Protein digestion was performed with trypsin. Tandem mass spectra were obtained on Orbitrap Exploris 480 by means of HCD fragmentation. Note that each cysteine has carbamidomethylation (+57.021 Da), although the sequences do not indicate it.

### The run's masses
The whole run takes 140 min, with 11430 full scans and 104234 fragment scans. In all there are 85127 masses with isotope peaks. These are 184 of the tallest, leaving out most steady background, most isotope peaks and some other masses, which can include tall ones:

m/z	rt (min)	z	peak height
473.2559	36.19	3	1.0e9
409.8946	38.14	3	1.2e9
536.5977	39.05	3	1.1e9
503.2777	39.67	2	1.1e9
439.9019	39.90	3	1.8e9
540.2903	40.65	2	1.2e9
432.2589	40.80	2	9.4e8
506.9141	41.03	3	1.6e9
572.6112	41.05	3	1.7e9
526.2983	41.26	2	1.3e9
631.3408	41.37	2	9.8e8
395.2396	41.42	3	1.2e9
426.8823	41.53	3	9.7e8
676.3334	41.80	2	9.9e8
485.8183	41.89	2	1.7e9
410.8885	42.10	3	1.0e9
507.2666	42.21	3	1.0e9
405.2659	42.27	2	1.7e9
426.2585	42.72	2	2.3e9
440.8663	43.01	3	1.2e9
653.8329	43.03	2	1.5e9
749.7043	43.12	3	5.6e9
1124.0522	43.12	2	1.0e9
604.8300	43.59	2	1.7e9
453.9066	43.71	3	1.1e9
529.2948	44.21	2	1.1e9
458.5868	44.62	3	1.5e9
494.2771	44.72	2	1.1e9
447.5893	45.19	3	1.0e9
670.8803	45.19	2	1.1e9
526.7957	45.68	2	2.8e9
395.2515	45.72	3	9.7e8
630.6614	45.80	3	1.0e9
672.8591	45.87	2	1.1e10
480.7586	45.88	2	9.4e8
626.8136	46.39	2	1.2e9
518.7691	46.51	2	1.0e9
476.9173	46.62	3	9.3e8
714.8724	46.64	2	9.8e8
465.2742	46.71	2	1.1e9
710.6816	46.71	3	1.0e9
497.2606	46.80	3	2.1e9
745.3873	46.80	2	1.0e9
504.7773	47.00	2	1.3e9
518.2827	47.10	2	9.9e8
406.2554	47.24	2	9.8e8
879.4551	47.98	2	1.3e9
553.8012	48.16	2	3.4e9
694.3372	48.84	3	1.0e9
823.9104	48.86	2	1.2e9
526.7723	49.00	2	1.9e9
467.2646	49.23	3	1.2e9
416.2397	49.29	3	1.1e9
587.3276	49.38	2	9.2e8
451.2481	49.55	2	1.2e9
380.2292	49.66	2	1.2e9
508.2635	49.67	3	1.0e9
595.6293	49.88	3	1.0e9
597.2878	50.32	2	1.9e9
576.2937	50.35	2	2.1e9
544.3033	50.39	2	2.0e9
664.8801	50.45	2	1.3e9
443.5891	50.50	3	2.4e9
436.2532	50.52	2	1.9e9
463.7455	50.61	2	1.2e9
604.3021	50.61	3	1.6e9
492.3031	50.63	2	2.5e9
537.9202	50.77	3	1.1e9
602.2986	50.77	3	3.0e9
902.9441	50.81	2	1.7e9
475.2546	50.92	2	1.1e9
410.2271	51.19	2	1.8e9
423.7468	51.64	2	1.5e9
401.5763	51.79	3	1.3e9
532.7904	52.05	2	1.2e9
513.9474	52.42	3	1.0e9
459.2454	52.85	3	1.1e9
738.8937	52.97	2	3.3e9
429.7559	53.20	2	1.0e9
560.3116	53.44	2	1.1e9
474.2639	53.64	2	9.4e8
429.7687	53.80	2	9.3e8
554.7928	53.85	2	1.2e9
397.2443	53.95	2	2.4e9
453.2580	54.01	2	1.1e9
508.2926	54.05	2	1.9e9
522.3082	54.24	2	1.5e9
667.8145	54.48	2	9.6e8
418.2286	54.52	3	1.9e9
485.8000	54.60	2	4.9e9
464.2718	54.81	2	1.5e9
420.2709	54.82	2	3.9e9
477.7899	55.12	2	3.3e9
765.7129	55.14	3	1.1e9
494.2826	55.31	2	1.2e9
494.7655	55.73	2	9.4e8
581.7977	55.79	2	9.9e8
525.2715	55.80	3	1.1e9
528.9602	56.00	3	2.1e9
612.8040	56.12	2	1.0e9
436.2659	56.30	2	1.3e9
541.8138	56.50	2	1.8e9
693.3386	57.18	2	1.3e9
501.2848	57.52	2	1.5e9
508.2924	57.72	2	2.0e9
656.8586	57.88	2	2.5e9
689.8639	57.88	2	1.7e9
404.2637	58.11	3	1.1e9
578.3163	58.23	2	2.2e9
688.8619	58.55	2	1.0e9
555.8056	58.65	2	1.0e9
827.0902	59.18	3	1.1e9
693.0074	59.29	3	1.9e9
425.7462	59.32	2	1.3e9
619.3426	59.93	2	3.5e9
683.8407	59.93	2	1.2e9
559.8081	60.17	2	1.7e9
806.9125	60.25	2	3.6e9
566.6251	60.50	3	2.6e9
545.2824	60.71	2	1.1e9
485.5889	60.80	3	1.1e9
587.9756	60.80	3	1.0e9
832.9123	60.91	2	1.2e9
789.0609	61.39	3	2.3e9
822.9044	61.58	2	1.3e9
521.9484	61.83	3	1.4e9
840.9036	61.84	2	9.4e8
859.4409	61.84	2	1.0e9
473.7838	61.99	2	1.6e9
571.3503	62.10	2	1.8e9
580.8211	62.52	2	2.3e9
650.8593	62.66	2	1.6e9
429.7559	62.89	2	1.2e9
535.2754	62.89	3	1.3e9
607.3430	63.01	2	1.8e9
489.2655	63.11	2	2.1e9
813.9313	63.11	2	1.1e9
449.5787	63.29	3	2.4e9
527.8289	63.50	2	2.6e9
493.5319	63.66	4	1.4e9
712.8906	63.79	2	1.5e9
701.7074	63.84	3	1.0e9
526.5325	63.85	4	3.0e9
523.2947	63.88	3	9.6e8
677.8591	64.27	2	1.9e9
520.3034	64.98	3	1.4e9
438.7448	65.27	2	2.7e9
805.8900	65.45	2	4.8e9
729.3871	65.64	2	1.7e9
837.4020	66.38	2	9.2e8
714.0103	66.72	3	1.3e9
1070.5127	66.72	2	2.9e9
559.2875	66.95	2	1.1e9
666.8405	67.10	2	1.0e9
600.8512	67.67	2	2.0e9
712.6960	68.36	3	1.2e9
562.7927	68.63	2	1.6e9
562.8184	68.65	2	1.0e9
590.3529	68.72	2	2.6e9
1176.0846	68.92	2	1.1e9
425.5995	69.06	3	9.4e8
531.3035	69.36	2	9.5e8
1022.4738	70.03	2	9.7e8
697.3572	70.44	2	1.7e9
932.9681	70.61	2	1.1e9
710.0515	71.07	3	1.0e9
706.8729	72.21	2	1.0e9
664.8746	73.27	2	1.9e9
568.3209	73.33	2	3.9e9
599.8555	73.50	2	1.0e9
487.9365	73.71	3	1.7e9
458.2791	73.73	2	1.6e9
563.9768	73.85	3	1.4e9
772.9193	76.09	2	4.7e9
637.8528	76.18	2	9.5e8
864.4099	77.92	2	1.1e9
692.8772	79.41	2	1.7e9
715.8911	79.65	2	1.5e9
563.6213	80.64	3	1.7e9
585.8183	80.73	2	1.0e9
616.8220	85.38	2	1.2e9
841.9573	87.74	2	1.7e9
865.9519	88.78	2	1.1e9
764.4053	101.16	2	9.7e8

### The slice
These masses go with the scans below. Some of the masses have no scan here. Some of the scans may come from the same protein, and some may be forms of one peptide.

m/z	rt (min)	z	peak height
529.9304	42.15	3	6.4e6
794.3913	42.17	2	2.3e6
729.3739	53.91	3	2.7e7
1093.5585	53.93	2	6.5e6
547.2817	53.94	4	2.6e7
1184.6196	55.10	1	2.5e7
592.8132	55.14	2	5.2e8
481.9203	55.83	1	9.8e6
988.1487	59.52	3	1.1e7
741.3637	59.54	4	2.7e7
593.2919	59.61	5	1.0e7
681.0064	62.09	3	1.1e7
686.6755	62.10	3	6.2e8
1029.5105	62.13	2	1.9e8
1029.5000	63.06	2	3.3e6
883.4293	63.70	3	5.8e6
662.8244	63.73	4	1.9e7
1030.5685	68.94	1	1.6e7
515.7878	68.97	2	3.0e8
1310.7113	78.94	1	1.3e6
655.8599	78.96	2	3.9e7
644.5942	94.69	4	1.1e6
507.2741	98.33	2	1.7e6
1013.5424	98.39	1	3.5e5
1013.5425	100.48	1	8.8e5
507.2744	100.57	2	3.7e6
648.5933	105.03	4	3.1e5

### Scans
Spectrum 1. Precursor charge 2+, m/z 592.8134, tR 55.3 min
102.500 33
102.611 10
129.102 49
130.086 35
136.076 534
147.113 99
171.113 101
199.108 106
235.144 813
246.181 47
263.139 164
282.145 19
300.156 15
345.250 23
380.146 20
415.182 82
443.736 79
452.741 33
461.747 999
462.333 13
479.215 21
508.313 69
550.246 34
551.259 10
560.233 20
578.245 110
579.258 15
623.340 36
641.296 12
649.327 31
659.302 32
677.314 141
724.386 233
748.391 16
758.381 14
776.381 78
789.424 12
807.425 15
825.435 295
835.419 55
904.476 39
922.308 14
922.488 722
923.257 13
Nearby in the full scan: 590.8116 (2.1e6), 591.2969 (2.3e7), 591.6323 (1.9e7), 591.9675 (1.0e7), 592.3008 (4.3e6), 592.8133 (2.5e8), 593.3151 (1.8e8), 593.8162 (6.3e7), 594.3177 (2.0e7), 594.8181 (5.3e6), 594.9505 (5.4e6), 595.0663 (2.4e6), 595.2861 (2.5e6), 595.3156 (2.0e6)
Fragment assignments: 147.11 = y1 | 246.18 = y2 | 345.25 = y3 | 508.31 = y4 | 623.34 = y5 | 724.39 = y6 | 825.44 = y7 | 922.49 = y8 | 461.75 = y8^2+ | 263.14 = b2 | 677.31 = b6 | 129.10 = y1-18 | 130.09 = y1-17 | 807.43 = y7-18 | 904.48 = y8-18 | 452.74 = y8-18^2+ | 659.30 = b6-18 | 235.14 = a2 | 171.11 = internal-PT-28 | 199.11 = internal-PT | 282.15 = internal-PTT-18 | 300.16 = internal-PTT | 380.15 = internal-TDY | 415.18 = internal-PTTD | 479.22 = internal-TDYV | 578.25 = internal-PTTDY | 136.08 = imm Y
Likeliest peptide: YVPTTDYVVK
Probability: 0.99
Protein: Acryloyl-CoA reductase electron transfer subunit beta (acrA, A0A6N2VKM1, Bacteroides intestinalis)

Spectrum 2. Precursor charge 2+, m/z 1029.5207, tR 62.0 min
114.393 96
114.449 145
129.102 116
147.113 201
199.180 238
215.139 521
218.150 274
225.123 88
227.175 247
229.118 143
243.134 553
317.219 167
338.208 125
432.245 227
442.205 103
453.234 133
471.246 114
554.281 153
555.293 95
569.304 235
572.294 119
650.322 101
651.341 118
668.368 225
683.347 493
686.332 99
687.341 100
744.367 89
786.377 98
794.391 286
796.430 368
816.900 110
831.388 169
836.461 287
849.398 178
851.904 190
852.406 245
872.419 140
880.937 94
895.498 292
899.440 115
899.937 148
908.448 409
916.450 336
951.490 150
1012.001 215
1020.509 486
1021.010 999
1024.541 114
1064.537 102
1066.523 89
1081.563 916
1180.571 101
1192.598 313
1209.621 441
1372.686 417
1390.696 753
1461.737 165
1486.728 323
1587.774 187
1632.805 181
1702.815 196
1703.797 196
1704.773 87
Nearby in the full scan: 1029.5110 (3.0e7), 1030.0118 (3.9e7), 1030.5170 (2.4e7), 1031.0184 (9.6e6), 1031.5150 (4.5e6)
Fragment assignments: 147.11 = y1 | 218.15 = y2 | 317.22 = y3 | 432.25 = y4 | 569.30 = y5 | 683.35 = y6 | 796.43 = y7 | 895.50 = y8 | 1024.54 = y9 | 1081.56 = y10 | 1209.62 = y11 | 1372.69 = y12 | 1486.73 = y13 | 1587.77 = y14 | 794.39 = y14^2+ | 1702.82 = y15 | 851.90 = y15^2+ | 908.45 = y16^2+ | 243.13 = b2 | 471.25 = b4 | 572.29 = b5 | 686.33 = b6 | 849.40 = b7 | 129.10 = y1-18 | 1064.54 = y10-17 | 1192.60 = y11-17 | 899.44 = y16-18^2+ | 899.94 = y16-17^2+ | 225.12 = b2-18 | 338.21 = b3-18 | 453.23 = b4-18 | 554.28 = b5-18 | 831.39 = b7-18 | 215.14 = a2 | 1020.51 = p-18^2+ | 229.12 = internal-LD | 852.41 = y15^2+ isotope | 1021.01 = p-18^2+ isotope
Likeliest peptide: EILDTNYQGEVINHDVAK
Probability: 0.90
Protein: Acryloyl-CoA reductase electron transfer subunit beta (acrA, A0A6N2VKM1, Bacteroides intestinalis)
Likely also present: IIAQGNAPLNDDGTFIRDK [z=2] - 227.18 = b2 | 668.37 = b7 | 836.46 = y7 | 951.49 = y8 | 1390.70 = y12 | 1461.74 = y13 | 1632.81 = y15

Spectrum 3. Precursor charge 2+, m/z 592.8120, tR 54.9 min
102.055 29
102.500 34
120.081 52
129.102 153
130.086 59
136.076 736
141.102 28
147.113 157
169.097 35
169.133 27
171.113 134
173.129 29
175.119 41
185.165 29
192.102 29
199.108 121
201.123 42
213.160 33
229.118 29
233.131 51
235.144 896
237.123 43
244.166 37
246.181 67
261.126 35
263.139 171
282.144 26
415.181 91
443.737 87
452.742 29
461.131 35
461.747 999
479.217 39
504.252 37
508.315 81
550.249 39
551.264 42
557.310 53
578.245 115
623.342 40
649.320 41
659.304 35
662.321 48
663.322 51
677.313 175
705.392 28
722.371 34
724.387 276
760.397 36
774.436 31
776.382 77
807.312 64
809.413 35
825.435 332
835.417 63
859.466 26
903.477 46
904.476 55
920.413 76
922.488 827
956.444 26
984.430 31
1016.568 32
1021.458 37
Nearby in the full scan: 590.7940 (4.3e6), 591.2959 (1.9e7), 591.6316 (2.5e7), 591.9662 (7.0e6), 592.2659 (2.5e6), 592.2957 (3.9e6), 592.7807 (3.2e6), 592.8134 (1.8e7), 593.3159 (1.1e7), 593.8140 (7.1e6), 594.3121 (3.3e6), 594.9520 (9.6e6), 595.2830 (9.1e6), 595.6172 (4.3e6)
Same precursor as scan 1 and at about the same time. Recurring here: scan 1's y1, y2, y4, y5, y6, y7, y8 and y8^2+.
Fragment assignments: 147.11 = y1 | 246.18 = y2 | 508.32 = y4 | 623.34 = y5 | 724.39 = y6 | 825.44 = y7 | 922.49 = y8 | 461.75 = y8^2+ | 263.14 = b2 | 677.31 = b6 | 129.10 = y1-18 | 130.09 = y1-17 | 904.48 = y8-18 | 452.74 = y8-18^2+ | 659.30 = b6-18 | 235.14 = a2 | 649.32 = a6 | 171.11 = internal-PT-28 | 199.11 = internal-PT | 415.18 = internal-PTTD | 479.22 = internal-TDYV | 578.25 = internal-PTTDY | 136.08 = imm Y
Likeliest peptide: YVPTTDYVVK
Probability: 0.99
Protein: Acryloyl-CoA reductase electron transfer subunit beta (acrA, A0A6N2VKM1, Bacteroides intestinalis)

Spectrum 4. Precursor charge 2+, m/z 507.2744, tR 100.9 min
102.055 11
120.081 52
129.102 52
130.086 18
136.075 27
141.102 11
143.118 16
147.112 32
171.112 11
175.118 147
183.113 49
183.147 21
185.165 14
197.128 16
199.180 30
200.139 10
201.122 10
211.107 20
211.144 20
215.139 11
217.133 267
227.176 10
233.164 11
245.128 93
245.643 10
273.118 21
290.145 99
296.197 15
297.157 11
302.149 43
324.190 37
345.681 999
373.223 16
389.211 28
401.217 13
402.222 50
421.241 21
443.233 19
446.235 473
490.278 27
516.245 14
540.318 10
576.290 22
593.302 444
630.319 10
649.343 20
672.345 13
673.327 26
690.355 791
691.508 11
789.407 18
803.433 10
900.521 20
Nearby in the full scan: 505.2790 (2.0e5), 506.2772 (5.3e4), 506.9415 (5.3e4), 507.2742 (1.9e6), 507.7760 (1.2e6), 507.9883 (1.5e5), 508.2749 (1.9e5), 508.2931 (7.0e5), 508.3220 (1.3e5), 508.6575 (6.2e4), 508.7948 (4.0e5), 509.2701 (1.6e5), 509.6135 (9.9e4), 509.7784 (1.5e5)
Fragment assignments: 175.12 = y1 | 290.15 = y2 | 389.21 = y3 | 446.24 = y4 | 593.30 = y5 | 297.16 = y5^2+ | 690.36 = y6 | 345.68 = y6^2+ | 803.43 = y7 | 402.22 = y7^2+ | 211.11 = b2 | 324.19 = b3 | 421.24 = b4 | 273.12 = y2-17 | 672.35 = y6-18 | 673.33 = y6-17 | 183.11 = a2 | 296.20 = a3 | 183.15 = internal-LP-28 | 211.14 = internal-LP | 217.13 = internal-PF-28 | 245.13 = internal-PF | 302.15 = internal-PFG | 401.22 = internal-PFGV | 516.25 = internal-PFGVD | 120.08 = imm F
Likeliest peptide: (pyro)-QVLPFGVDR
Probability: 0.99
Protein: Acryloyl-CoA reductase electron transfer subunit beta (acrA, A0A6N2VKM1, Bacteroides intestinalis)

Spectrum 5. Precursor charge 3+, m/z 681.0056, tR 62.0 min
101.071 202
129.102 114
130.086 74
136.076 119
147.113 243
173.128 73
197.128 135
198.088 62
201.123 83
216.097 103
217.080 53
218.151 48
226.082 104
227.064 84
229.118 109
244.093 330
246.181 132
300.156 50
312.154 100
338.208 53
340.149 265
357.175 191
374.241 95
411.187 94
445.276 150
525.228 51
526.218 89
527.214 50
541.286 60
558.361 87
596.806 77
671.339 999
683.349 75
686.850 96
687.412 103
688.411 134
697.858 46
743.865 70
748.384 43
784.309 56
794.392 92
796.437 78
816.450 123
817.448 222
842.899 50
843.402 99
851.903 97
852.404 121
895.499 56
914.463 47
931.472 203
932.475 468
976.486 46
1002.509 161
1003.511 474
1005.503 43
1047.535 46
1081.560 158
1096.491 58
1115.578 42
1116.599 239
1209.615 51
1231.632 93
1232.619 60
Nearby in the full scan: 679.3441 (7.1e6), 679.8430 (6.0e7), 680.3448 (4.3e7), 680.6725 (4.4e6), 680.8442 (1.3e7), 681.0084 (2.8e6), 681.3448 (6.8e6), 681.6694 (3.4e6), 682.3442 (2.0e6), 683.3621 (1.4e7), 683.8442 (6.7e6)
Fragment assignments: none made
Likeliest peptide: unknown

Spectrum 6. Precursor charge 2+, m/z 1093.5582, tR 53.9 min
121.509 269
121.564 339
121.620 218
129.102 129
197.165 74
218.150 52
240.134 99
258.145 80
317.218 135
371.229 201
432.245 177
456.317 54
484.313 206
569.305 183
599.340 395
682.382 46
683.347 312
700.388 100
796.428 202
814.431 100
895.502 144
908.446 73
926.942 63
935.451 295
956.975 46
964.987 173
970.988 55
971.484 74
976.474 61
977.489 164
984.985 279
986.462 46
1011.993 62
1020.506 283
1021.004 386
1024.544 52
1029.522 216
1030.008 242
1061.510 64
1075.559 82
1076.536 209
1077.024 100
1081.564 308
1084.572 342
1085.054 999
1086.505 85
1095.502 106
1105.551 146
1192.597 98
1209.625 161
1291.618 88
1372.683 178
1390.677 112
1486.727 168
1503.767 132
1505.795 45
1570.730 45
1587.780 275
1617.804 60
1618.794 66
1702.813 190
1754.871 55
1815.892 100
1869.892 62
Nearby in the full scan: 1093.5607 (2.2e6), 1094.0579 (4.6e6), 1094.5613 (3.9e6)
Relative to scan 2, the neutral mass is about 128.07 Da heavier. Shared peaks include that scan's y9, y10, y11, y12, y13, y14, y15 and y16^2+. Moved by the same mass: scan 2's b7 to 977.49 (b8 here).
Fragment assignments: 218.15 = y2 | 317.22 = y3 | 432.25 = y4 | 569.31 = y5 | 683.35 = y6 | 796.43 = y7 | 895.50 = y8 | 1024.54 = y9 | 1081.56 = y10 | 1209.63 = y11 | 1372.68 = y12 | 1486.73 = y13 | 1587.78 = y14 | 1702.81 = y15 | 1815.89 = y16 | 908.45 = y16^2+ | 964.99 = y17^2+ | 258.15 = b2 | 371.23 = b3 | 484.31 = b4 | 599.34 = b5 | 700.39 = b6 | 814.43 = b7 | 977.49 = b8 | 1105.55 = b9 | 1291.62 = b11 | 1390.68 = b12 | 1503.77 = b13 | 1617.80 = b14 | 1754.87 = b15 | 1869.89 = b16 | 935.45 = b16^2+ | 984.99 = b17^2+ | 1020.51 = b18^2+ | 129.10 = y1-18 | 1192.60 = y11-17 | 1021.00 = y18-17^2+ | 240.13 = b2-18 | 682.38 = b6-18 | 926.94 = b16-17^2+ | 976.47 = b17-17^2+ | 1011.99 = b18-17^2+ | 456.32 = a4 | 1085.05 = p-17^2+ | 1618.79 = b14 isotope
Likeliest peptide: KEILDTNYQGEVINHDVAK
Probability: 0.99
Protein: Acryloyl-CoA reductase electron transfer subunit beta (acrA, A0A6N2VKM1, Bacteroides intestinalis)

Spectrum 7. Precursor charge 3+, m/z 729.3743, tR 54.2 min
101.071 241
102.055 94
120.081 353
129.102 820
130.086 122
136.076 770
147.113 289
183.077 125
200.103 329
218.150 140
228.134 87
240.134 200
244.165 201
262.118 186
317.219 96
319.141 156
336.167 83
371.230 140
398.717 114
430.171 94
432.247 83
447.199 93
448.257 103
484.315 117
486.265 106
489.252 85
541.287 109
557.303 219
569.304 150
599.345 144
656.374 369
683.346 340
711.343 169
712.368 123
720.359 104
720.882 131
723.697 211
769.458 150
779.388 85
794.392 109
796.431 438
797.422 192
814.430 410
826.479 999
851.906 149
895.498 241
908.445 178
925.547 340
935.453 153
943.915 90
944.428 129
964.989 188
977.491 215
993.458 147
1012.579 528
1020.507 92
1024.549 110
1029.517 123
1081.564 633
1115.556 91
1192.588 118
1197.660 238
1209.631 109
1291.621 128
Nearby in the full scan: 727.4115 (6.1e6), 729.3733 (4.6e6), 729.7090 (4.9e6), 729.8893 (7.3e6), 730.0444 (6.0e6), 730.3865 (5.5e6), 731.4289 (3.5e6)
The same neutral mass as scan 6, at another charge and at about the same time. Recurring here: scan 6's y6, y7, y8, y9, y10, y11, y16^2+ and y17^2+.
Fragment assignments: 147.11 = y1 | 218.15 = y2 | 317.22 = y3 | 432.25 = y4 | 569.30 = y5 | 683.35 = y6 | 796.43 = y7 | 398.72 = y7^2+ | 895.50 = y8 | 448.26 = y8^2+ | 1024.55 = y9 | 1081.56 = y10 | 541.29 = y10^2+ | 1209.63 = y11 | 794.39 = y14^2+ | 851.91 = y15^2+ | 908.45 = y16^2+ | 964.99 = y17^2+ | 1029.52 = y18^2+ | 371.23 = b3 | 484.32 = b4 | 599.35 = b5 | 814.43 = b7 | 977.49 = b8 | 489.25 = b8^2+ | 1291.62 = b11 | 935.45 = b16^2+ | 1020.51 = b18^2+ | 129.10 = y1-18 | 130.09 = y1-17 | 1192.59 = y11-17 | 240.13 = b2-18 | 723.70 = p-17^3+ | 228.13 = internal-IN | 101.07 = imm Q | 102.06 = imm E | 136.08 = imm Y
Likeliest peptide: KEILDTNYQGEVINHDVAK
Probability: 0.99
Protein: Acryloyl-CoA reductase electron transfer subunit beta (acrA, A0A6N2VKM1, Bacteroides intestinalis)
Likely also present: FNGQSVGIVANQPK [z=2] - 244.17 = y2 | 262.12 = b2 | 319.14 = b3 | 447.20 = b4 | 486.27 = y4 | 557.30 = y5 | 656.37 = y6 | 769.46 = y7 | 826.48 = y8 | 925.55 = y9 | 1012.58 = y10 | 1197.66 = y12

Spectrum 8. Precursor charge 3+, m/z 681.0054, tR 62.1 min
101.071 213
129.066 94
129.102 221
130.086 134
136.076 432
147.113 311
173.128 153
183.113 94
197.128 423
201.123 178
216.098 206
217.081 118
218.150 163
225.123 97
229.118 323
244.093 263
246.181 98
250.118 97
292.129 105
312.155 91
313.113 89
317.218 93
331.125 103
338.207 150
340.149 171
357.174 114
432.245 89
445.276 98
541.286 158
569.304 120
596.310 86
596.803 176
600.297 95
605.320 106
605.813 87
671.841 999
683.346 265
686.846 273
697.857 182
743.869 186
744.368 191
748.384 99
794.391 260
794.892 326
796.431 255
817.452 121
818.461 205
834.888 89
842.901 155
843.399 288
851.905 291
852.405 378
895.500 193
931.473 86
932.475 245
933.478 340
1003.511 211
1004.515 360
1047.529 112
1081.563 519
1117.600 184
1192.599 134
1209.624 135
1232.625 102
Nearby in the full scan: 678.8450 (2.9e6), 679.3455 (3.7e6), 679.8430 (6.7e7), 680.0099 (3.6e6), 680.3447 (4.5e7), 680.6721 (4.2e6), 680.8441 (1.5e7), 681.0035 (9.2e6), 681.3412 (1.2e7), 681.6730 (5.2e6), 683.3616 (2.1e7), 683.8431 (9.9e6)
Fragment assignments: none made
Likeliest peptide: unassigned

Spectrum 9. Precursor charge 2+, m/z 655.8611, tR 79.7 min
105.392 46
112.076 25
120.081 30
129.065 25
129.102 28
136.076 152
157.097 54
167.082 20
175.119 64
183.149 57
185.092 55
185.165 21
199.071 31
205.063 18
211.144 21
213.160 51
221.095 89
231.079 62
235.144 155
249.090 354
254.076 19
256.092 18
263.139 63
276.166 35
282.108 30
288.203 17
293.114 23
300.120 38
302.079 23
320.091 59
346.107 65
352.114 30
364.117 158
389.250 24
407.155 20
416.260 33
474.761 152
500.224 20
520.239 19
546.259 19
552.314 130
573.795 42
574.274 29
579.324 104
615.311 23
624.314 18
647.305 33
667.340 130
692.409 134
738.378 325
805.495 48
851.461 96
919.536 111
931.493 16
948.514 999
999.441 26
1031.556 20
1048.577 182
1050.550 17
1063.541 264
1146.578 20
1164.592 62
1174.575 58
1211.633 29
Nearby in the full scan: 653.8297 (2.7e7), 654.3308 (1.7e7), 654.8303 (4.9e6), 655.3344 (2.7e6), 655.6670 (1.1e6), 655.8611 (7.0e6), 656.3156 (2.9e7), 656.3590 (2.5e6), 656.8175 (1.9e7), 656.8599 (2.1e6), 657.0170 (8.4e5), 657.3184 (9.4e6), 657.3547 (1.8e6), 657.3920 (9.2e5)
Fragment assignments: 175.12 = y1 | 288.20 = y2 | 416.26 = y3 | 579.32 = y4 | 692.41 = y5 | 805.50 = y6 | 919.54 = y7 | 1048.58 = y8 | 1211.63 = y9 | 263.14 = b2 | 1031.56 = y8-17 | 235.14 = a2 | 407.16 = internal-YEN | 520.24 = internal-YENL | 136.08 = imm Y
Likeliest peptide: VYENLLYQIR
Probability: 0.99
Protein: Acryloyl-CoA reductase electron transfer subunit beta (acrA, A0A6N2VKM1, Bacteroides intestinalis)

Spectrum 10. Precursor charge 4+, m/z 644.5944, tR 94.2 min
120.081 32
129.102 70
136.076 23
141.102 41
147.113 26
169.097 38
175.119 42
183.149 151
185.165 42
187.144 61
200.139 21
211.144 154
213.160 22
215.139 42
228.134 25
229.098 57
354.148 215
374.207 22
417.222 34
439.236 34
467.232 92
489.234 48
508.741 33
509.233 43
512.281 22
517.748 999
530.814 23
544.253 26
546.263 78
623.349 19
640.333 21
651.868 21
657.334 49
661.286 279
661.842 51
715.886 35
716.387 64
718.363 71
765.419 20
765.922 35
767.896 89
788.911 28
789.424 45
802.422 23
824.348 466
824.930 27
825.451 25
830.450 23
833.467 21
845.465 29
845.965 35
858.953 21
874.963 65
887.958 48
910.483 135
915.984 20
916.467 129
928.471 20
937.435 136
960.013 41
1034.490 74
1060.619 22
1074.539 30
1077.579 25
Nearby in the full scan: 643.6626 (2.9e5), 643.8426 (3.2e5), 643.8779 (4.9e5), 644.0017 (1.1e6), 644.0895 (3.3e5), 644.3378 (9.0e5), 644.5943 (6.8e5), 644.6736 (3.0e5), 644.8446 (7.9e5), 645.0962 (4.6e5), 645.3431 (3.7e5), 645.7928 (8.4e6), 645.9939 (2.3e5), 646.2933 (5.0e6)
Fragment assignments: 175.12 = y1 | 802.42 = y7 | 718.36 = y12^2+ | 767.90 = y13^2+ | 874.96 = y15^2+ | 910.48 = y16^2+ | 960.01 = y17^2+ | 169.10 = b2 | 544.25 = b6 | 657.33 = b7 | 1077.58 = y9-18 | 141.10 = a2 | 640.33 = p-17^4+ | 120.08 = imm F
Likeliest peptide: PAFGGNIVATIVNPEHRPQMATVR
Probability: 0.90
Protein: Acryloyl-CoA reductase electron transfer subunit beta (acrA, A0A6N2VKM1, Bacteroides intestinalis)

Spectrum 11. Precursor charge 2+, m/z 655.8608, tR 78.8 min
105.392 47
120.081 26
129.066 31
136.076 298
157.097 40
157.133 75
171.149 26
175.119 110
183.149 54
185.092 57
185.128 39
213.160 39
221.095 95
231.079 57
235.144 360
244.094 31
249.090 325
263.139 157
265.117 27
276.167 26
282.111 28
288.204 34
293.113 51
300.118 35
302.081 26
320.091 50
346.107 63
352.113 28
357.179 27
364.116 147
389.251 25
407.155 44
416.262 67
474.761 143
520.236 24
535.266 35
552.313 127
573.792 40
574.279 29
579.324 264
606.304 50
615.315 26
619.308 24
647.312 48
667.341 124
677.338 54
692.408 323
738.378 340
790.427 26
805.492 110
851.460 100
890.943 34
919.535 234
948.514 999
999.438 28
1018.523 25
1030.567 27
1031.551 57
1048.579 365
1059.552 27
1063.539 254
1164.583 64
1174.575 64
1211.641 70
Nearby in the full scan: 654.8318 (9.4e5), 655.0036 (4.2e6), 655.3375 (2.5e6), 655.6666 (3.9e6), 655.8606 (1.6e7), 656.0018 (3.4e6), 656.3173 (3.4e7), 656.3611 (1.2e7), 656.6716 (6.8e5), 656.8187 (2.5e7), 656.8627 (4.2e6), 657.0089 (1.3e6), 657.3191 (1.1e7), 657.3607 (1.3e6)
The same precursor as scan 9. Shared peaks include scan 9's y2, y3, y4, y5, y6, y7, y8 and y9.
Fragment assignments: 175.12 = y1 | 288.20 = y2 | 416.26 = y3 | 579.32 = y4 | 692.41 = y5 | 805.49 = y6 | 919.54 = y7 | 1048.58 = y8 | 1211.64 = y9 | 263.14 = b2 | 619.31 = b5 | 1030.57 = y8-18 | 1031.55 = y8-17 | 235.14 = a2 | 357.18 = internal-ENL | 407.16 = internal-YEN | 520.24 = internal-YENL | 136.08 = imm Y
Likeliest peptide: VYENLLYQIR
Probability: 0.99
Protein: Acryloyl-CoA reductase electron transfer subunit beta (acrA, A0A6N2VKM1, Bacteroides intestinalis)

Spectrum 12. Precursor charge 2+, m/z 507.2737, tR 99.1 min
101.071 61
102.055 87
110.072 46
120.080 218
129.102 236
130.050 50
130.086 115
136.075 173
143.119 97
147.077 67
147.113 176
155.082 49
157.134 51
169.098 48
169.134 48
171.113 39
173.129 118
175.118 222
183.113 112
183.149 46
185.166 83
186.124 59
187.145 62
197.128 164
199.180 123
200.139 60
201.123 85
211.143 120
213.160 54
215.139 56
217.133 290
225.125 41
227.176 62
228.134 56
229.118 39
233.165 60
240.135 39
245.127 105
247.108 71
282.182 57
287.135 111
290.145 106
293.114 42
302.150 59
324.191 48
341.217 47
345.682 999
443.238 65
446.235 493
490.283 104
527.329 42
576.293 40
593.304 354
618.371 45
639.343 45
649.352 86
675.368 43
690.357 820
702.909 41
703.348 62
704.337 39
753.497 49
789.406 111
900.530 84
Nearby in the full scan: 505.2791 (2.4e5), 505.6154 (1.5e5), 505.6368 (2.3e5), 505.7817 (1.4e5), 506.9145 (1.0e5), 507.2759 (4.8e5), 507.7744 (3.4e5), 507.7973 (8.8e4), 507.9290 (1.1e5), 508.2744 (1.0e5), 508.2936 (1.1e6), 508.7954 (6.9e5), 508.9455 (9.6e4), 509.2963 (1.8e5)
Same precursor as scan 4, but 2 min earlier. The peaks in common include that scan's b3, y1, y2, y4, y5, y6 and y6^2+.
Fragment assignments: 175.12 = y1 | 290.15 = y2 | 446.24 = y4 | 593.30 = y5 | 690.36 = y6 | 345.68 = y6^2+ | 324.19 = b3 | 183.11 = a2 | 183.15 = internal-LP-28 | 185.17 = internal-VL-28 | 211.14 = internal-LP | 213.16 = internal-VL | 217.13 = internal-PF-28 | 245.13 = internal-PF | 302.15 = internal-PFG | 101.07 = imm Q | 120.08 = imm F
Likeliest peptide: (pyro)-QVLPFGVDR
Probability: 0.99
Protein: Acryloyl-CoA reductase electron transfer subunit beta (acrA, A0A6N2VKM1, Bacteroides intestinalis)

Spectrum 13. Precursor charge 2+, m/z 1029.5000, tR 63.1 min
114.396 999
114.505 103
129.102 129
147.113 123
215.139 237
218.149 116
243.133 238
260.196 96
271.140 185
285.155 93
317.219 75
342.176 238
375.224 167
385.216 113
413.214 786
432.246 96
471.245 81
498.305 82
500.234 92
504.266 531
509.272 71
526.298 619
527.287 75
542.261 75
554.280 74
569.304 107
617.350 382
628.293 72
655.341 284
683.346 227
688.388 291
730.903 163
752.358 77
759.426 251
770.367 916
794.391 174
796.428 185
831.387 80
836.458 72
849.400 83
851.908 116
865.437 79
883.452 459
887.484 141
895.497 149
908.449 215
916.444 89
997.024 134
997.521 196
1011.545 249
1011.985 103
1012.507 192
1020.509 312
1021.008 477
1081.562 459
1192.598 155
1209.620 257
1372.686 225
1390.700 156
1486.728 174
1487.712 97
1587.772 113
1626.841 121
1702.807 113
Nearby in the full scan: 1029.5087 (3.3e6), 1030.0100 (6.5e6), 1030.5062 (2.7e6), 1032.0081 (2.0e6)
Same precursor as scan 2. Recurring here: that scan's y11, y12, y13, y14, y14^2+, y15, y15^2+ and y16^2+.
Fragment assignments: 147.11 = y1 | 218.15 = y2 | 317.22 = y3 | 432.25 = y4 | 569.30 = y5 | 683.35 = y6 | 796.43 = y7 | 895.50 = y8 | 1081.56 = y10 | 1209.62 = y11 | 1372.69 = y12 | 1486.73 = y13 | 1587.77 = y14 | 794.39 = y14^2+ | 1702.81 = y15 | 851.91 = y15^2+ | 908.45 = y16^2+ | 243.13 = b2 | 471.25 = b4 | 849.40 = b7 | 129.10 = y1-18 | 504.27 = y9-17^2+ | 1192.60 = y11-17 | 554.28 = b5-18 | 831.39 = b7-18 | 215.14 = a2 | 1020.51 = p-18^2+ | 1021.01 = p-18^2+ isotope
Likeliest peptide: EILDTNYQGEVINHDVAK
Probability: 0.90
Protein: Acryloyl-CoA reductase electron transfer subunit beta (acrA, A0A6N2VKM1, Bacteroides intestinalis)

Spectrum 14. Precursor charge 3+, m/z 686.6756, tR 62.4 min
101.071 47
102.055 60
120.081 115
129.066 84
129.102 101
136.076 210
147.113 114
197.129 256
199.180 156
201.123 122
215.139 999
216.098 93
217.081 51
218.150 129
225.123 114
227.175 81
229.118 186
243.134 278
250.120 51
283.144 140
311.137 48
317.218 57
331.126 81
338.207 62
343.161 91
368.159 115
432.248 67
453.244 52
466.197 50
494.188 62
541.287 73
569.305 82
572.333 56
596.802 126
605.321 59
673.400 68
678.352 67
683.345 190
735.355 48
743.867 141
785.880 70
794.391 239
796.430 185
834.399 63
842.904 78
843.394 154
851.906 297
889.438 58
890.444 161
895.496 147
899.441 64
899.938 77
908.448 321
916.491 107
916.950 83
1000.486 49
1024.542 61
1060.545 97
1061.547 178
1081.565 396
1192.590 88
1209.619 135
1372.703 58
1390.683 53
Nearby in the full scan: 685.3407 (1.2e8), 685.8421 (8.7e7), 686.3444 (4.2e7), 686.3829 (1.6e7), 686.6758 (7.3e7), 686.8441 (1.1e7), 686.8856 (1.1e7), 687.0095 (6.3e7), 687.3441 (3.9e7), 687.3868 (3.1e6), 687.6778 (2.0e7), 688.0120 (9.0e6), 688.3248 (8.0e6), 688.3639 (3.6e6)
The same neutral mass as scan 13, at another charge. The peaks in common include that scan's y6, y7, y8, y10, y11, y14^2+, y15^2+ and y16^2+.
Fragment assignments: 147.11 = y1 | 218.15 = y2 | 317.22 = y3 | 432.25 = y4 | 569.31 = y5 | 683.35 = y6 | 796.43 = y7 | 895.50 = y8 | 1024.54 = y9 | 1081.57 = y10 | 541.29 = y10^2+ | 1209.62 = y11 | 743.87 = y13^2+ | 794.39 = y14^2+ | 851.91 = y15^2+ | 908.45 = y16^2+ | 243.13 = b2 | 129.10 = y1-18 | 201.12 = y2-17 | 1192.59 = y11-17 | 596.80 = y11-17^2+ | 735.36 = y13-17^2+ | 785.88 = y14-17^2+ | 842.90 = y15-18^2+ | 843.39 = y15-17^2+ | 899.44 = y16-18^2+ | 899.94 = y16-17^2+ | 225.12 = b2-18 | 338.21 = b3-18 | 102.06 = a1 | 215.14 = a2 | 199.18 = internal-IL-28 | 216.10 = internal-TN | 217.08 = internal-DT | 227.18 = internal-IL | 229.12 = internal-LD | 331.13 = internal-DTN | 494.19 = internal-DTNY | 101.07 = imm Q | 136.08 = imm Y
Likeliest peptide: EILDTNYQGEVINHDVAK
Probability: 0.99
Protein: Acryloyl-CoA reductase electron transfer subunit beta (acrA, A0A6N2VKM1, Bacteroides intestinalis)

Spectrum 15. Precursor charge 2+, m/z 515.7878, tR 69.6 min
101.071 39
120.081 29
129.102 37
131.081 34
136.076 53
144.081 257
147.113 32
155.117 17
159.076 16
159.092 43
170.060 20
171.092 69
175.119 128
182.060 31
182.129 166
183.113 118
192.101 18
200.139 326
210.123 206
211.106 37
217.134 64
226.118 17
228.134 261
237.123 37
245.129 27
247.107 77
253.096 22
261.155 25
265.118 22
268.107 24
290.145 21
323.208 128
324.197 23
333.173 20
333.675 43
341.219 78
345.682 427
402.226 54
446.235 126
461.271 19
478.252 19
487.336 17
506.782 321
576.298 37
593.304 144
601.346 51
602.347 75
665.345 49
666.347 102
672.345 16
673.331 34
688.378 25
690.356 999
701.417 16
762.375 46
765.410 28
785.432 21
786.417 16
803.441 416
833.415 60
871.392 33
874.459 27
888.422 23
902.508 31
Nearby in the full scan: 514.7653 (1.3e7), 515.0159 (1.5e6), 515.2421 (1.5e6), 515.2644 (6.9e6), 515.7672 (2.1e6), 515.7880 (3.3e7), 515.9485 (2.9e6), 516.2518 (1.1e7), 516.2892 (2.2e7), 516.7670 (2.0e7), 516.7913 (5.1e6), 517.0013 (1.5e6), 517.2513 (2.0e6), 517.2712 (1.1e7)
Against scan 4, this peptide measures about 17.03 Da heavier. Shared peaks include scan 4's y1, y2, y4, y5, y6, y6^2+, y7 and y7^2+. Shifted by that mass: that scan's b2 to 228.13, b3 to 341.22.
Fragment assignments: 175.12 = y1 | 290.15 = y2 | 446.24 = y4 | 593.30 = y5 | 690.36 = y6 | 345.68 = y6^2+ | 803.44 = y7 | 402.23 = y7^2+ | 902.51 = y8 | 228.13 = b2 | 341.22 = b3 | 672.35 = y6-18 | 673.33 = y6-17 | 785.43 = y7-18 | 786.42 = y7-17 | 210.12 = b2-18 | 211.11 = b2-17 | 323.21 = b3-18 | 101.07 = a1 | 200.14 = a2 | 506.78 = p-18^2+ | 217.13 = internal-PF-28 | 245.13 = internal-PF | 120.08 = imm F
Likeliest peptide: QVLPFGVDR
Probability: 0.99
Protein: Acryloyl-CoA reductase electron transfer subunit beta (acrA, A0A6N2VKM1, Bacteroides intestinalis)

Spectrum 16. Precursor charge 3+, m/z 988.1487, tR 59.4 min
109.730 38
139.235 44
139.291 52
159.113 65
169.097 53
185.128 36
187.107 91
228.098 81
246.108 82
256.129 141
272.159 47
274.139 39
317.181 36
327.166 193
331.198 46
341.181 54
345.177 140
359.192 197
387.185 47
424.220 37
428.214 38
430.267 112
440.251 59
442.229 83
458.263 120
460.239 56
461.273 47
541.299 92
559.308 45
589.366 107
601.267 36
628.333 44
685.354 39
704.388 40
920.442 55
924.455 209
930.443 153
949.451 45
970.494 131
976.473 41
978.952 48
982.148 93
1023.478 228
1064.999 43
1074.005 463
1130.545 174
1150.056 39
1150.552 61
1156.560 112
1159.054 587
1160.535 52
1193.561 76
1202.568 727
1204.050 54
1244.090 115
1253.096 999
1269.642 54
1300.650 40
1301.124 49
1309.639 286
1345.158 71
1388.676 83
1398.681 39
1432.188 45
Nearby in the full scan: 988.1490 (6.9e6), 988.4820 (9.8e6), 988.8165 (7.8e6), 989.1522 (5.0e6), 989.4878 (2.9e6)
Fragment assignments: 461.27 = y4 | 589.37 = y5 | 704.39 = y6 | 970.49 = y8 | 1156.56 = y10 | 1269.64 = y11 | 1398.68 = y12 | 930.44 = y16^2+ | 1023.48 = y18^2+ | 1074.01 = y19^2+ | 1130.55 = y20^2+ | 1159.05 = y21^2+ | 1202.57 = y22^2+ | 1253.10 = y23^2+ | 1309.64 = y24^2+ | 1345.16 = y25^2+ | 1388.68 = y26^2+ | 1432.19 = y27^2+ | 187.11 = b2 | 274.14 = b3 | 345.18 = b4 | 458.26 = b5 | 559.31 = b6 | 978.95 = y17-18^2+ | 1065.00 = y19-18^2+ | 1150.06 = y21-18^2+ | 1150.55 = y21-17^2+ | 1193.56 = y22-18^2+ | 1244.09 = y23-18^2+ | 1301.12 = y24-17^2+ | 169.10 = b2-18 | 256.13 = b3-18 | 327.17 = b4-18 | 440.25 = b5-18 | 541.30 = b6-18 | 628.33 = b7-18 | 685.35 = b8-18 | 159.11 = a2 | 317.18 = a4 | 430.27 = a5 | 982.15 = p-18^3+ | 185.13 = internal-AL | 228.10 = internal-SSA-18 | 246.11 = internal-SSA | 272.16 = internal-SAL | 359.19 = internal-SSAL
Likeliest peptide: VSSALTSGLTADCTSLEIGEHEDKKEGK
Probability: 0.99
Protein: Acryloyl-CoA reductase electron transfer subunit beta (acrA, A0A6N2VKM1, Bacteroides intestinalis)

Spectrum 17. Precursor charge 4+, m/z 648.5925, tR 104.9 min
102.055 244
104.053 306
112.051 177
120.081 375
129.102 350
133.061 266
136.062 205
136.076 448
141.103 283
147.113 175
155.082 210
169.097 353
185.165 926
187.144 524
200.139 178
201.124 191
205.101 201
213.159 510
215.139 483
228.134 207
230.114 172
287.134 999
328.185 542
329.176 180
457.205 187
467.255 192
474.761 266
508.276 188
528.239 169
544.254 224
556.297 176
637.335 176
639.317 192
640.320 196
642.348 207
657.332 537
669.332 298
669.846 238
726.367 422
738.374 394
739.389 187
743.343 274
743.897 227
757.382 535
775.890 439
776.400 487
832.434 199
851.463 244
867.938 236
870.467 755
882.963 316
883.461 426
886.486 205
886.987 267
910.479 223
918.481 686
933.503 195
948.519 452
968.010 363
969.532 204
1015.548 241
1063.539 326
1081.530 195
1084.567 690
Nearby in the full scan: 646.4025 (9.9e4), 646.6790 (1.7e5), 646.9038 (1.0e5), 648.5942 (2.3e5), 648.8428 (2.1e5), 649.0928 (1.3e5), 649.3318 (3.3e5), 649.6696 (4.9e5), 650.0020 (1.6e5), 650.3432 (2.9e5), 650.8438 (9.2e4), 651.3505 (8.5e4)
Against scan 10, the neutral mass is about 15.99 Da heavier. Recurring here: scan 10's b2, b6 and b7. Shifted by that mass, divided by the ion's charge: scan 10's y12^2+ to 726.37, y13^2+ to 775.89, y15^2+ to 882.96, y16^2+ to 918.48, y17^2+ to 968.01.
Fragment assignments: 556.30 = y9^2+ | 669.33 = y11^2+ | 726.37 = y12^2+ | 775.89 = y13^2+ | 832.43 = y14^2+ | 882.96 = y15^2+ | 918.48 = y16^2+ | 968.01 = y17^2+ | 169.10 = b2 | 544.25 = b6 | 657.33 = b7 | 743.90 = y13-64^2+ | 886.49 = y16-64^2+ | 1015.55 = y18-18^2+ | 639.32 = b7-18 | 640.32 = b7-17 | 739.39 = b8-17 | 910.48 = b10-18 | 141.10 = a2 | 102.06 = imm E | 104.05 = imm M | 120.08 = imm F | 883.46 = y15^2+ isotope | 886.99 = y16-64^2+ isotope
Likeliest peptide: PAFGGNIVATIVNPEHRPQM(ox)ATVR
Probability: 0.90
Protein: Acryloyl-CoA reductase electron transfer subunit beta (acrA, A0A6N2VKM1, Bacteroides intestinalis)

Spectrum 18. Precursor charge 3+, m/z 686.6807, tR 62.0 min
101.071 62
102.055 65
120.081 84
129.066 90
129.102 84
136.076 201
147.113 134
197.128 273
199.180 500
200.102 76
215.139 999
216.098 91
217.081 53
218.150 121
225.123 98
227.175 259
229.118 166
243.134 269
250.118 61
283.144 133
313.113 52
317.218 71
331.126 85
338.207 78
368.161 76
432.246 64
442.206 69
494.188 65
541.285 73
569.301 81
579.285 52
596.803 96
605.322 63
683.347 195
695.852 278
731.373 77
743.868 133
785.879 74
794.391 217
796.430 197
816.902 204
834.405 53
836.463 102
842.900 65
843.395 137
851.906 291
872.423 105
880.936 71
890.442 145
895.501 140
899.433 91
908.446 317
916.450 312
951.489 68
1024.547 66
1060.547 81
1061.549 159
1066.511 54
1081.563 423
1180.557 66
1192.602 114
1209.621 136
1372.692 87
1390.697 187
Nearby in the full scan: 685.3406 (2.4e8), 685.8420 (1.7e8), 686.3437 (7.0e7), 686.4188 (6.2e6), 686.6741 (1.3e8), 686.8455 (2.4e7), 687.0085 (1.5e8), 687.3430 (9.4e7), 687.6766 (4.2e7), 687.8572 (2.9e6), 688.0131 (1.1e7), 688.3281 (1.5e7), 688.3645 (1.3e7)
The same neutral mass as scan 2, at another charge and at about the same time. Shared peaks include scan 2's y8, y9, y10, y11, y12, y14^2+, y15^2+ and y16^2+.
Fragment assignments: 147.11 = y1 | 218.15 = y2 | 317.22 = y3 | 432.25 = y4 | 569.30 = y5 | 683.35 = y6 | 796.43 = y7 | 895.50 = y8 | 1024.55 = y9 | 1081.56 = y10 | 541.29 = y10^2+ | 1209.62 = y11 | 1372.69 = y12 | 743.87 = y13^2+ | 794.39 = y14^2+ | 851.91 = y15^2+ | 908.45 = y16^2+ | 243.13 = b2 | 129.10 = y1-18 | 1192.60 = y11-17 | 596.80 = y11-17^2+ | 785.88 = y14-17^2+ | 842.90 = y15-18^2+ | 843.40 = y15-17^2+ | 899.43 = y16-18^2+ | 225.12 = b2-18 | 338.21 = b3-18 | 102.06 = a1 | 215.14 = a2 | 216.10 = internal-TN | 217.08 = internal-DT | 229.12 = internal-LD | 313.11 = internal-DTN-18 | 331.13 = internal-DTN | 494.19 = internal-DTNY | 101.07 = imm Q | 136.08 = imm Y
Likeliest peptide: EILDTNYQGEVINHDVAK
Probability: 0.90
Protein: Acryloyl-CoA reductase electron transfer subunit beta (acrA, A0A6N2VKM1, Bacteroides intestinalis)
Likely also present: IIAQGNAPLNDDGTFIRDK [z=3] - 227.18 = b2 | 836.46 = y7 | 951.49 = y8 | 1066.51 = y9 | 1180.56 = y10 | 1390.70 = y12

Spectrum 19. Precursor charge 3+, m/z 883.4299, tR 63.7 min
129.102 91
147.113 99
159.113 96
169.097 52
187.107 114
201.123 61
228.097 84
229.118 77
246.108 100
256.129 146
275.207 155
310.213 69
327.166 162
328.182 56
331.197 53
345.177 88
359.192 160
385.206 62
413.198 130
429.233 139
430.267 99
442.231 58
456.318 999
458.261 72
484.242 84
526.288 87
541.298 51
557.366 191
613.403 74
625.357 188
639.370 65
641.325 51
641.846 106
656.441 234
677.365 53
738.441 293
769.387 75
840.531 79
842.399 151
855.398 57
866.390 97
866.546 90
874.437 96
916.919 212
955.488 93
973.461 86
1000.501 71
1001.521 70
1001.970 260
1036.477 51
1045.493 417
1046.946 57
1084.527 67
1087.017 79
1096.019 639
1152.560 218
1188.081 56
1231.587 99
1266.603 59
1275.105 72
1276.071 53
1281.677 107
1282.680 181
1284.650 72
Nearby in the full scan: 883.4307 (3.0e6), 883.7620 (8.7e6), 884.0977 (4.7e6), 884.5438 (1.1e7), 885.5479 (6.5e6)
Against scan 16, this peptide measures about 314.16 Da lighter. Shared peaks include scan 16's b2, b4 and b5. Shifted by that mass: scan 16's y4 to 147.11 (y1 here), y5 to 275.21 (y2 here), y10 to 842.40 (y7 here), y11 to 955.49 (y8 here), y12 to 1084.53 (y9 here).
Fragment assignments: 147.11 = y1 | 275.21 = y2 | 842.40 = y7 | 955.49 = y8 | 1084.53 = y9 | 1284.65 = y11 | 866.39 = y15^2+ | 916.92 = y16^2+ | 973.46 = y17^2+ | 1001.97 = y18^2+ | 1045.49 = y19^2+ | 1096.02 = y20^2+ | 1152.56 = y21^2+ | 1188.08 = y22^2+ | 1231.59 = y23^2+ | 1275.11 = y24^2+ | 187.11 = b2 | 345.18 = b4 | 458.26 = b5 | 129.10 = y1-18 | 1036.48 = y19-18^2+ | 1087.02 = y20-18^2+ | 169.10 = b2-18 | 256.13 = b3-18 | 327.17 = b4-18 | 541.30 = b6-18 | 159.11 = a2 | 430.27 = a5 | 201.12 = internal-SL | 228.10 = internal-SSA-18 | 246.11 = internal-SSA | 359.19 = internal-SSAL
Likeliest peptide: VSSALTSGLTADCTSLEIGEHEDKK
Probability: 0.99
Protein: Acryloyl-CoA reductase electron transfer subunit beta (acrA, A0A6N2VKM1, Bacteroides intestinalis)

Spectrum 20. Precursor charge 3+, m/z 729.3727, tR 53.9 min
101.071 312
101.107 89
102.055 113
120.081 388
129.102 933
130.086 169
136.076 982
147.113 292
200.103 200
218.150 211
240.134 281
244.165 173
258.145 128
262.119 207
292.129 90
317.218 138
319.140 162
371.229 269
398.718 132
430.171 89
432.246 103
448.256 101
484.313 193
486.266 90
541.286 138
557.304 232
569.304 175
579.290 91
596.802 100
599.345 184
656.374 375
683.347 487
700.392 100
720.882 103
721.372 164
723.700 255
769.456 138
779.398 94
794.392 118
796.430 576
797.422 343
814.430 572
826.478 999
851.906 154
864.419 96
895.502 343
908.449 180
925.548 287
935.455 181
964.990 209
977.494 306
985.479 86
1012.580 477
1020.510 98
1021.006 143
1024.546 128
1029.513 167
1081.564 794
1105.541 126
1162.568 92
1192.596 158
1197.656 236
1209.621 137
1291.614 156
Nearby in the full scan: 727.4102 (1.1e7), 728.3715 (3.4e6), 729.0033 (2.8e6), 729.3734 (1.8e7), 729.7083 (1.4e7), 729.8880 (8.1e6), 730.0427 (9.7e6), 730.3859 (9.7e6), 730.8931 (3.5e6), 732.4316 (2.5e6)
Same precursor as scan 7 and at about the same time. Recurring here: scan 7's y10, y10^2+, y11, y14^2+, y15^2+, y16^2+, y17^2+ and y18^2+.
Fragment assignments: 147.11 = y1 | 218.15 = y2 | 317.22 = y3 | 432.25 = y4 | 569.30 = y5 | 683.35 = y6 | 796.43 = y7 | 398.72 = y7^2+ | 895.50 = y8 | 448.26 = y8^2+ | 1024.55 = y9 | 1081.56 = y10 | 541.29 = y10^2+ | 1209.62 = y11 | 794.39 = y14^2+ | 851.91 = y15^2+ | 908.45 = y16^2+ | 964.99 = y17^2+ | 1029.51 = y18^2+ | 258.15 = b2 | 371.23 = b3 | 484.31 = b4 | 599.35 = b5 | 700.39 = b6 | 814.43 = b7 | 977.49 = b8 | 1162.57 = b10 | 1291.61 = b11 | 935.46 = b16^2+ | 1020.51 = b18^2+ | 129.10 = y1-18 | 130.09 = y1-17 | 779.40 = y7-17 | 1192.60 = y11-17 | 596.80 = y11-17^2+ | 1021.01 = y18-17^2+ | 240.13 = b2-18 | 101.11 = a1 | 723.70 = p-17^3+ | 292.13 = internal-YQ | 101.07 = imm Q | 102.06 = imm E | 136.08 = imm Y
Likeliest peptide: KEILDTNYQGEVINHDVAK
Probability: 0.99
Protein: Acryloyl-CoA reductase electron transfer subunit beta (acrA, A0A6N2VKM1, Bacteroides intestinalis)
Likely also present: FNGQSVGIVANQPK [z=2] - 244.17 = y2 | 262.12 = b2 | 319.14 = b3 | 486.27 = y4 | 557.30 = y5 | 656.37 = y6 | 769.46 = y7 | 826.48 = y8 | 925.55 = y9 | 1012.58 = y10 | 1197.66 = y12

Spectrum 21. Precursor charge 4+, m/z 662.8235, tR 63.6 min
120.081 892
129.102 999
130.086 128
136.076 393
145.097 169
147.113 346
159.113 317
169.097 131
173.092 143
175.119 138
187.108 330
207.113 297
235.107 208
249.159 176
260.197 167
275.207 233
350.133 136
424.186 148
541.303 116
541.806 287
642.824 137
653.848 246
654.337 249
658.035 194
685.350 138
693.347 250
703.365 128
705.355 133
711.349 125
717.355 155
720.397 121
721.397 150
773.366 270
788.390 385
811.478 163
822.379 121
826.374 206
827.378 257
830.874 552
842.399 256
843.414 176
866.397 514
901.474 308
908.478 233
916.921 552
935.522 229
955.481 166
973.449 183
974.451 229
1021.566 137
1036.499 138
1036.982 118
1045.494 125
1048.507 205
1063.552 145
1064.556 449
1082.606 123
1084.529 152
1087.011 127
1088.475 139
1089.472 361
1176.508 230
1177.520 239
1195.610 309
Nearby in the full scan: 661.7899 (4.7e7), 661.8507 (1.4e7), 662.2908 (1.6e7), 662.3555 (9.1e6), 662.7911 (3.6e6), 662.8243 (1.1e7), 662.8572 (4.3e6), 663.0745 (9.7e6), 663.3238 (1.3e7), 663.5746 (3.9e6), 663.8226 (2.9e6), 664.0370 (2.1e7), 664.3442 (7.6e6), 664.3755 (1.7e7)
The same neutral mass as scan 19, in a different charge state and at about the same time. The peaks in common include that scan's y2, y7, y8, y9, y15^2+, y16^2+, y17^2+ and y19^2+.
Fragment assignments: 147.11 = y1 | 275.21 = y2 | 842.40 = y7 | 955.48 = y8 | 1084.53 = y9 | 642.82 = y11^2+ | 693.35 = y12^2+ | 773.37 = y13^2+ | 830.87 = y14^2+ | 866.40 = y15^2+ | 916.92 = y16^2+ | 973.45 = y17^2+ | 1045.49 = y19^2+ | 187.11 = b2 | 703.37 = b8 | 129.10 = y1-18 | 130.09 = y1-17 | 1036.98 = y19-17^2+ | 1087.01 = y20-18^2+ | 169.10 = b2-18 | 541.30 = b6-18 | 685.35 = b8-18 | 159.11 = a2
Likeliest peptide: VSSALTSGLTADCTSLEIGEHEDKK
Probability: 0.99
Protein: Acryloyl-CoA reductase electron transfer subunit beta (acrA, A0A6N2VKM1, Bacteroides intestinalis)
Likely also present: LYM(ox)IADNDVVR [z=2] - 175.12 = y1 | 424.19 = b3 | 717.36 = y6 | 788.39 = y7 | 901.47 = y8 | 1048.51 = y9

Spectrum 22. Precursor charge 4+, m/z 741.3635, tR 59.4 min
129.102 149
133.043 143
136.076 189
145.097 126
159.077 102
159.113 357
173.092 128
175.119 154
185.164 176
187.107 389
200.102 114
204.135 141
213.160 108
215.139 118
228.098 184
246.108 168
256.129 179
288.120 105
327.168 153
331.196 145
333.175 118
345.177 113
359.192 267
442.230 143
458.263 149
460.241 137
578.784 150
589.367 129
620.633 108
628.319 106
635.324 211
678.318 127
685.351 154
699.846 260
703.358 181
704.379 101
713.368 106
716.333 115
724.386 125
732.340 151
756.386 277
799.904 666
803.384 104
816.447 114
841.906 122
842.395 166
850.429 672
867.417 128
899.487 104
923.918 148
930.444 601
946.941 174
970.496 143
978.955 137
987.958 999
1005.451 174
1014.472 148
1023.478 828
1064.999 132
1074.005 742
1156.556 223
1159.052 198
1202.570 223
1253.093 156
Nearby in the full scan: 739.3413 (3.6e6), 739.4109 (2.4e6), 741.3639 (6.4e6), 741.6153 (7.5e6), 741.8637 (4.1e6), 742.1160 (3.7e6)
Same neutral mass as scan 16, at another charge and at about the same time. Shared peaks include that scan's y8, y10, y16^2+, y18^2+, y19^2+, y21^2+, y22^2+ and y23^2+.
Fragment assignments: 204.14 = y2 | 333.18 = y3 | 589.37 = y5 | 970.50 = y8 | 1156.56 = y10 | 578.78 = y10^2+ | 635.32 = y11^2+ | 699.85 = y12^2+ | 756.39 = y13^2+ | 799.90 = y14^2+ | 850.43 = y15^2+ | 930.44 = y16^2+ | 620.63 = y16^3+ | 987.96 = y17^2+ | 1023.48 = y18^2+ | 1074.01 = y19^2+ | 716.33 = y19^3+ | 1159.05 = y21^2+ | 1202.57 = y22^2+ | 1253.09 = y23^2+ | 187.11 = b2 | 345.18 = b4 | 458.26 = b5 | 703.36 = b8 | 816.45 = b9 | 129.10 = y1-18 | 978.96 = y17-18^2+ | 1014.47 = y18-18^2+ | 1065.00 = y19-18^2+ | 256.13 = b3-18 | 327.17 = b4-18 | 685.35 = b8-18 | 899.49 = b10-18 | 159.11 = a2 | 145.10 = internal-TA-28 | 159.08 = internal-SA | 173.09 = internal-TA | 215.14 = internal-LT | 228.10 = internal-SSA-18 | 246.11 = internal-SSA | 288.12 = internal-TAD | 359.19 = internal-SSAL | 133.04 = imm C(cam)
Likeliest peptide: VSSALTSGLTADCTSLEIGEHEDKKEGK
Probability: 0.99
Protein: Acryloyl-CoA reductase electron transfer subunit beta (acrA, A0A6N2VKM1, Bacteroides intestinalis)

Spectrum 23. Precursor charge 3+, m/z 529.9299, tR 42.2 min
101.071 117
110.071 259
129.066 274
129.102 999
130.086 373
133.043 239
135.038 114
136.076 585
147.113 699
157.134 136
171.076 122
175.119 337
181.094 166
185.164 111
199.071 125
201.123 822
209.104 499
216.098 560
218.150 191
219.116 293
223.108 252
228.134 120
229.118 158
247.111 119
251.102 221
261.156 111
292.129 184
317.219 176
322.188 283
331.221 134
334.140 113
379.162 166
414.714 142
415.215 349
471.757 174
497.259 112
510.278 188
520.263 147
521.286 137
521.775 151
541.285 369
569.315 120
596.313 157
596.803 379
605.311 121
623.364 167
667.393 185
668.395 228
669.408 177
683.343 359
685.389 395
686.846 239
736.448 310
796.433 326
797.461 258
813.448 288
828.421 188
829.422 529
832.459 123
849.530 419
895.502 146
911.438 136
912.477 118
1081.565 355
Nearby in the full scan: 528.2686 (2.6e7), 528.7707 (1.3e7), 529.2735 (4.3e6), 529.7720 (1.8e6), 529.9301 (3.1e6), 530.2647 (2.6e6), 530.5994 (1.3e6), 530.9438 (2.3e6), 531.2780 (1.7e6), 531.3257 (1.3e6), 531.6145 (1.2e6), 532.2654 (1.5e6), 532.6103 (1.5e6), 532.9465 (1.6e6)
Compared with scan 13, this peptide measures about 470.22 Da lighter. Recurring here: that scan's y1, y2, y3, y6, y7, y8 and y10.
Fragment assignments: 147.11 = y1 | 218.15 = y2 | 317.22 = y3 | 683.34 = y6 | 796.43 = y7 | 895.50 = y8 | 1081.57 = y10 | 541.29 = y10^2+ | 605.31 = y11^2+ | 686.85 = y12^2+ | 216.10 = b2 | 379.16 = b3 | 129.10 = y1-18 | 130.09 = y1-17 | 201.12 = y2-17 | 415.22 = y4-17 | 596.31 = y11-18^2+ | 596.80 = y11-17^2+ | 199.07 = b2-17 | 228.13 = internal-IN | 229.12 = internal-EV | 292.13 = internal-YQ | 101.07 = imm Q | 110.07 = imm H | 136.08 = imm Y
Likeliest peptide: TNYQGEVINHDVAK
Probability: 0.99
Protein: Acryloyl-CoA reductase electron transfer subunit beta (acrA, A0A6N2VKM1, Bacteroides intestinalis)

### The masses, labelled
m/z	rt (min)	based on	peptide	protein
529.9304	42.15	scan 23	TNYQGEVINHDVAK	acrA
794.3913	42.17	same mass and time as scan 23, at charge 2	TNYQGEVINHDVAK	acrA
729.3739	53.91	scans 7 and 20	KEILDTNYQGEVINHDVAK	acrA
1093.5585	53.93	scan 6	KEILDTNYQGEVINHDVAK	acrA
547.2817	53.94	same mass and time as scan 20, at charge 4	KEILDTNYQGEVINHDVAK	acrA
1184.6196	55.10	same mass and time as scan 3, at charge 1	YVPTTDYVVK	acrA
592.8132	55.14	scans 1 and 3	YVPTTDYVVK	acrA
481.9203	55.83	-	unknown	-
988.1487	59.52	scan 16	VSSALTSGLTADCTSLEIGEHEDKKEGK	acrA
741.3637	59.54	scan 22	VSSALTSGLTADCTSLEIGEHEDKKEGK	acrA
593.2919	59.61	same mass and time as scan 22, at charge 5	VSSALTSGLTADCTSLEIGEHEDKKEGK	acrA
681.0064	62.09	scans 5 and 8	unknown	-
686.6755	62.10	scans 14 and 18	EILDTNYQGEVINHDVAK	acrA
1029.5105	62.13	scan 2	EILDTNYQGEVINHDVAK	acrA
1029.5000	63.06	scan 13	EILDTNYQGEVINHDVAK	acrA
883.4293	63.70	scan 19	VSSALTSGLTADCTSLEIGEHEDKK	acrA
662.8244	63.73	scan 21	VSSALTSGLTADCTSLEIGEHEDKK	acrA
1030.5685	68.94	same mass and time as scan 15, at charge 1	QVLPFGVDR	acrA
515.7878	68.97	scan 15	QVLPFGVDR	acrA
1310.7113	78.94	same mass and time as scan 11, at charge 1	VYENLLYQIR	acrA
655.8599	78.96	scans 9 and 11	VYENLLYQIR	acrA
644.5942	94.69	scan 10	PAFGGNIVATIVNPEHRPQMATVR	acrA
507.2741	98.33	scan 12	(pyro)-QVLPFGVDR	acrA
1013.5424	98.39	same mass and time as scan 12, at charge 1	(pyro)-QVLPFGVDR	acrA
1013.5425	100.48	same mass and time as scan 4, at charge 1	(pyro)-QVLPFGVDR	acrA
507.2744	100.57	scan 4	(pyro)-QVLPFGVDR	acrA
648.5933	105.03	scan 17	PAFGGNIVATIVNPEHRPQM(ox)ATVR	acrA

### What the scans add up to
- Scans 1, 2, 3, 4, 6, 7, 9, 10, 11, 12, 13, 14, 15, 16, 17, 18, 19, 20, 21, 22 and 23: 9 peptides of Acryloyl-CoA reductase electron transfer subunit beta (acrA, A0A6N2VKM1, Bacteroides intestinalis). These scans cover residues 52-60, 108-169 and 175-203 of its 339 residues.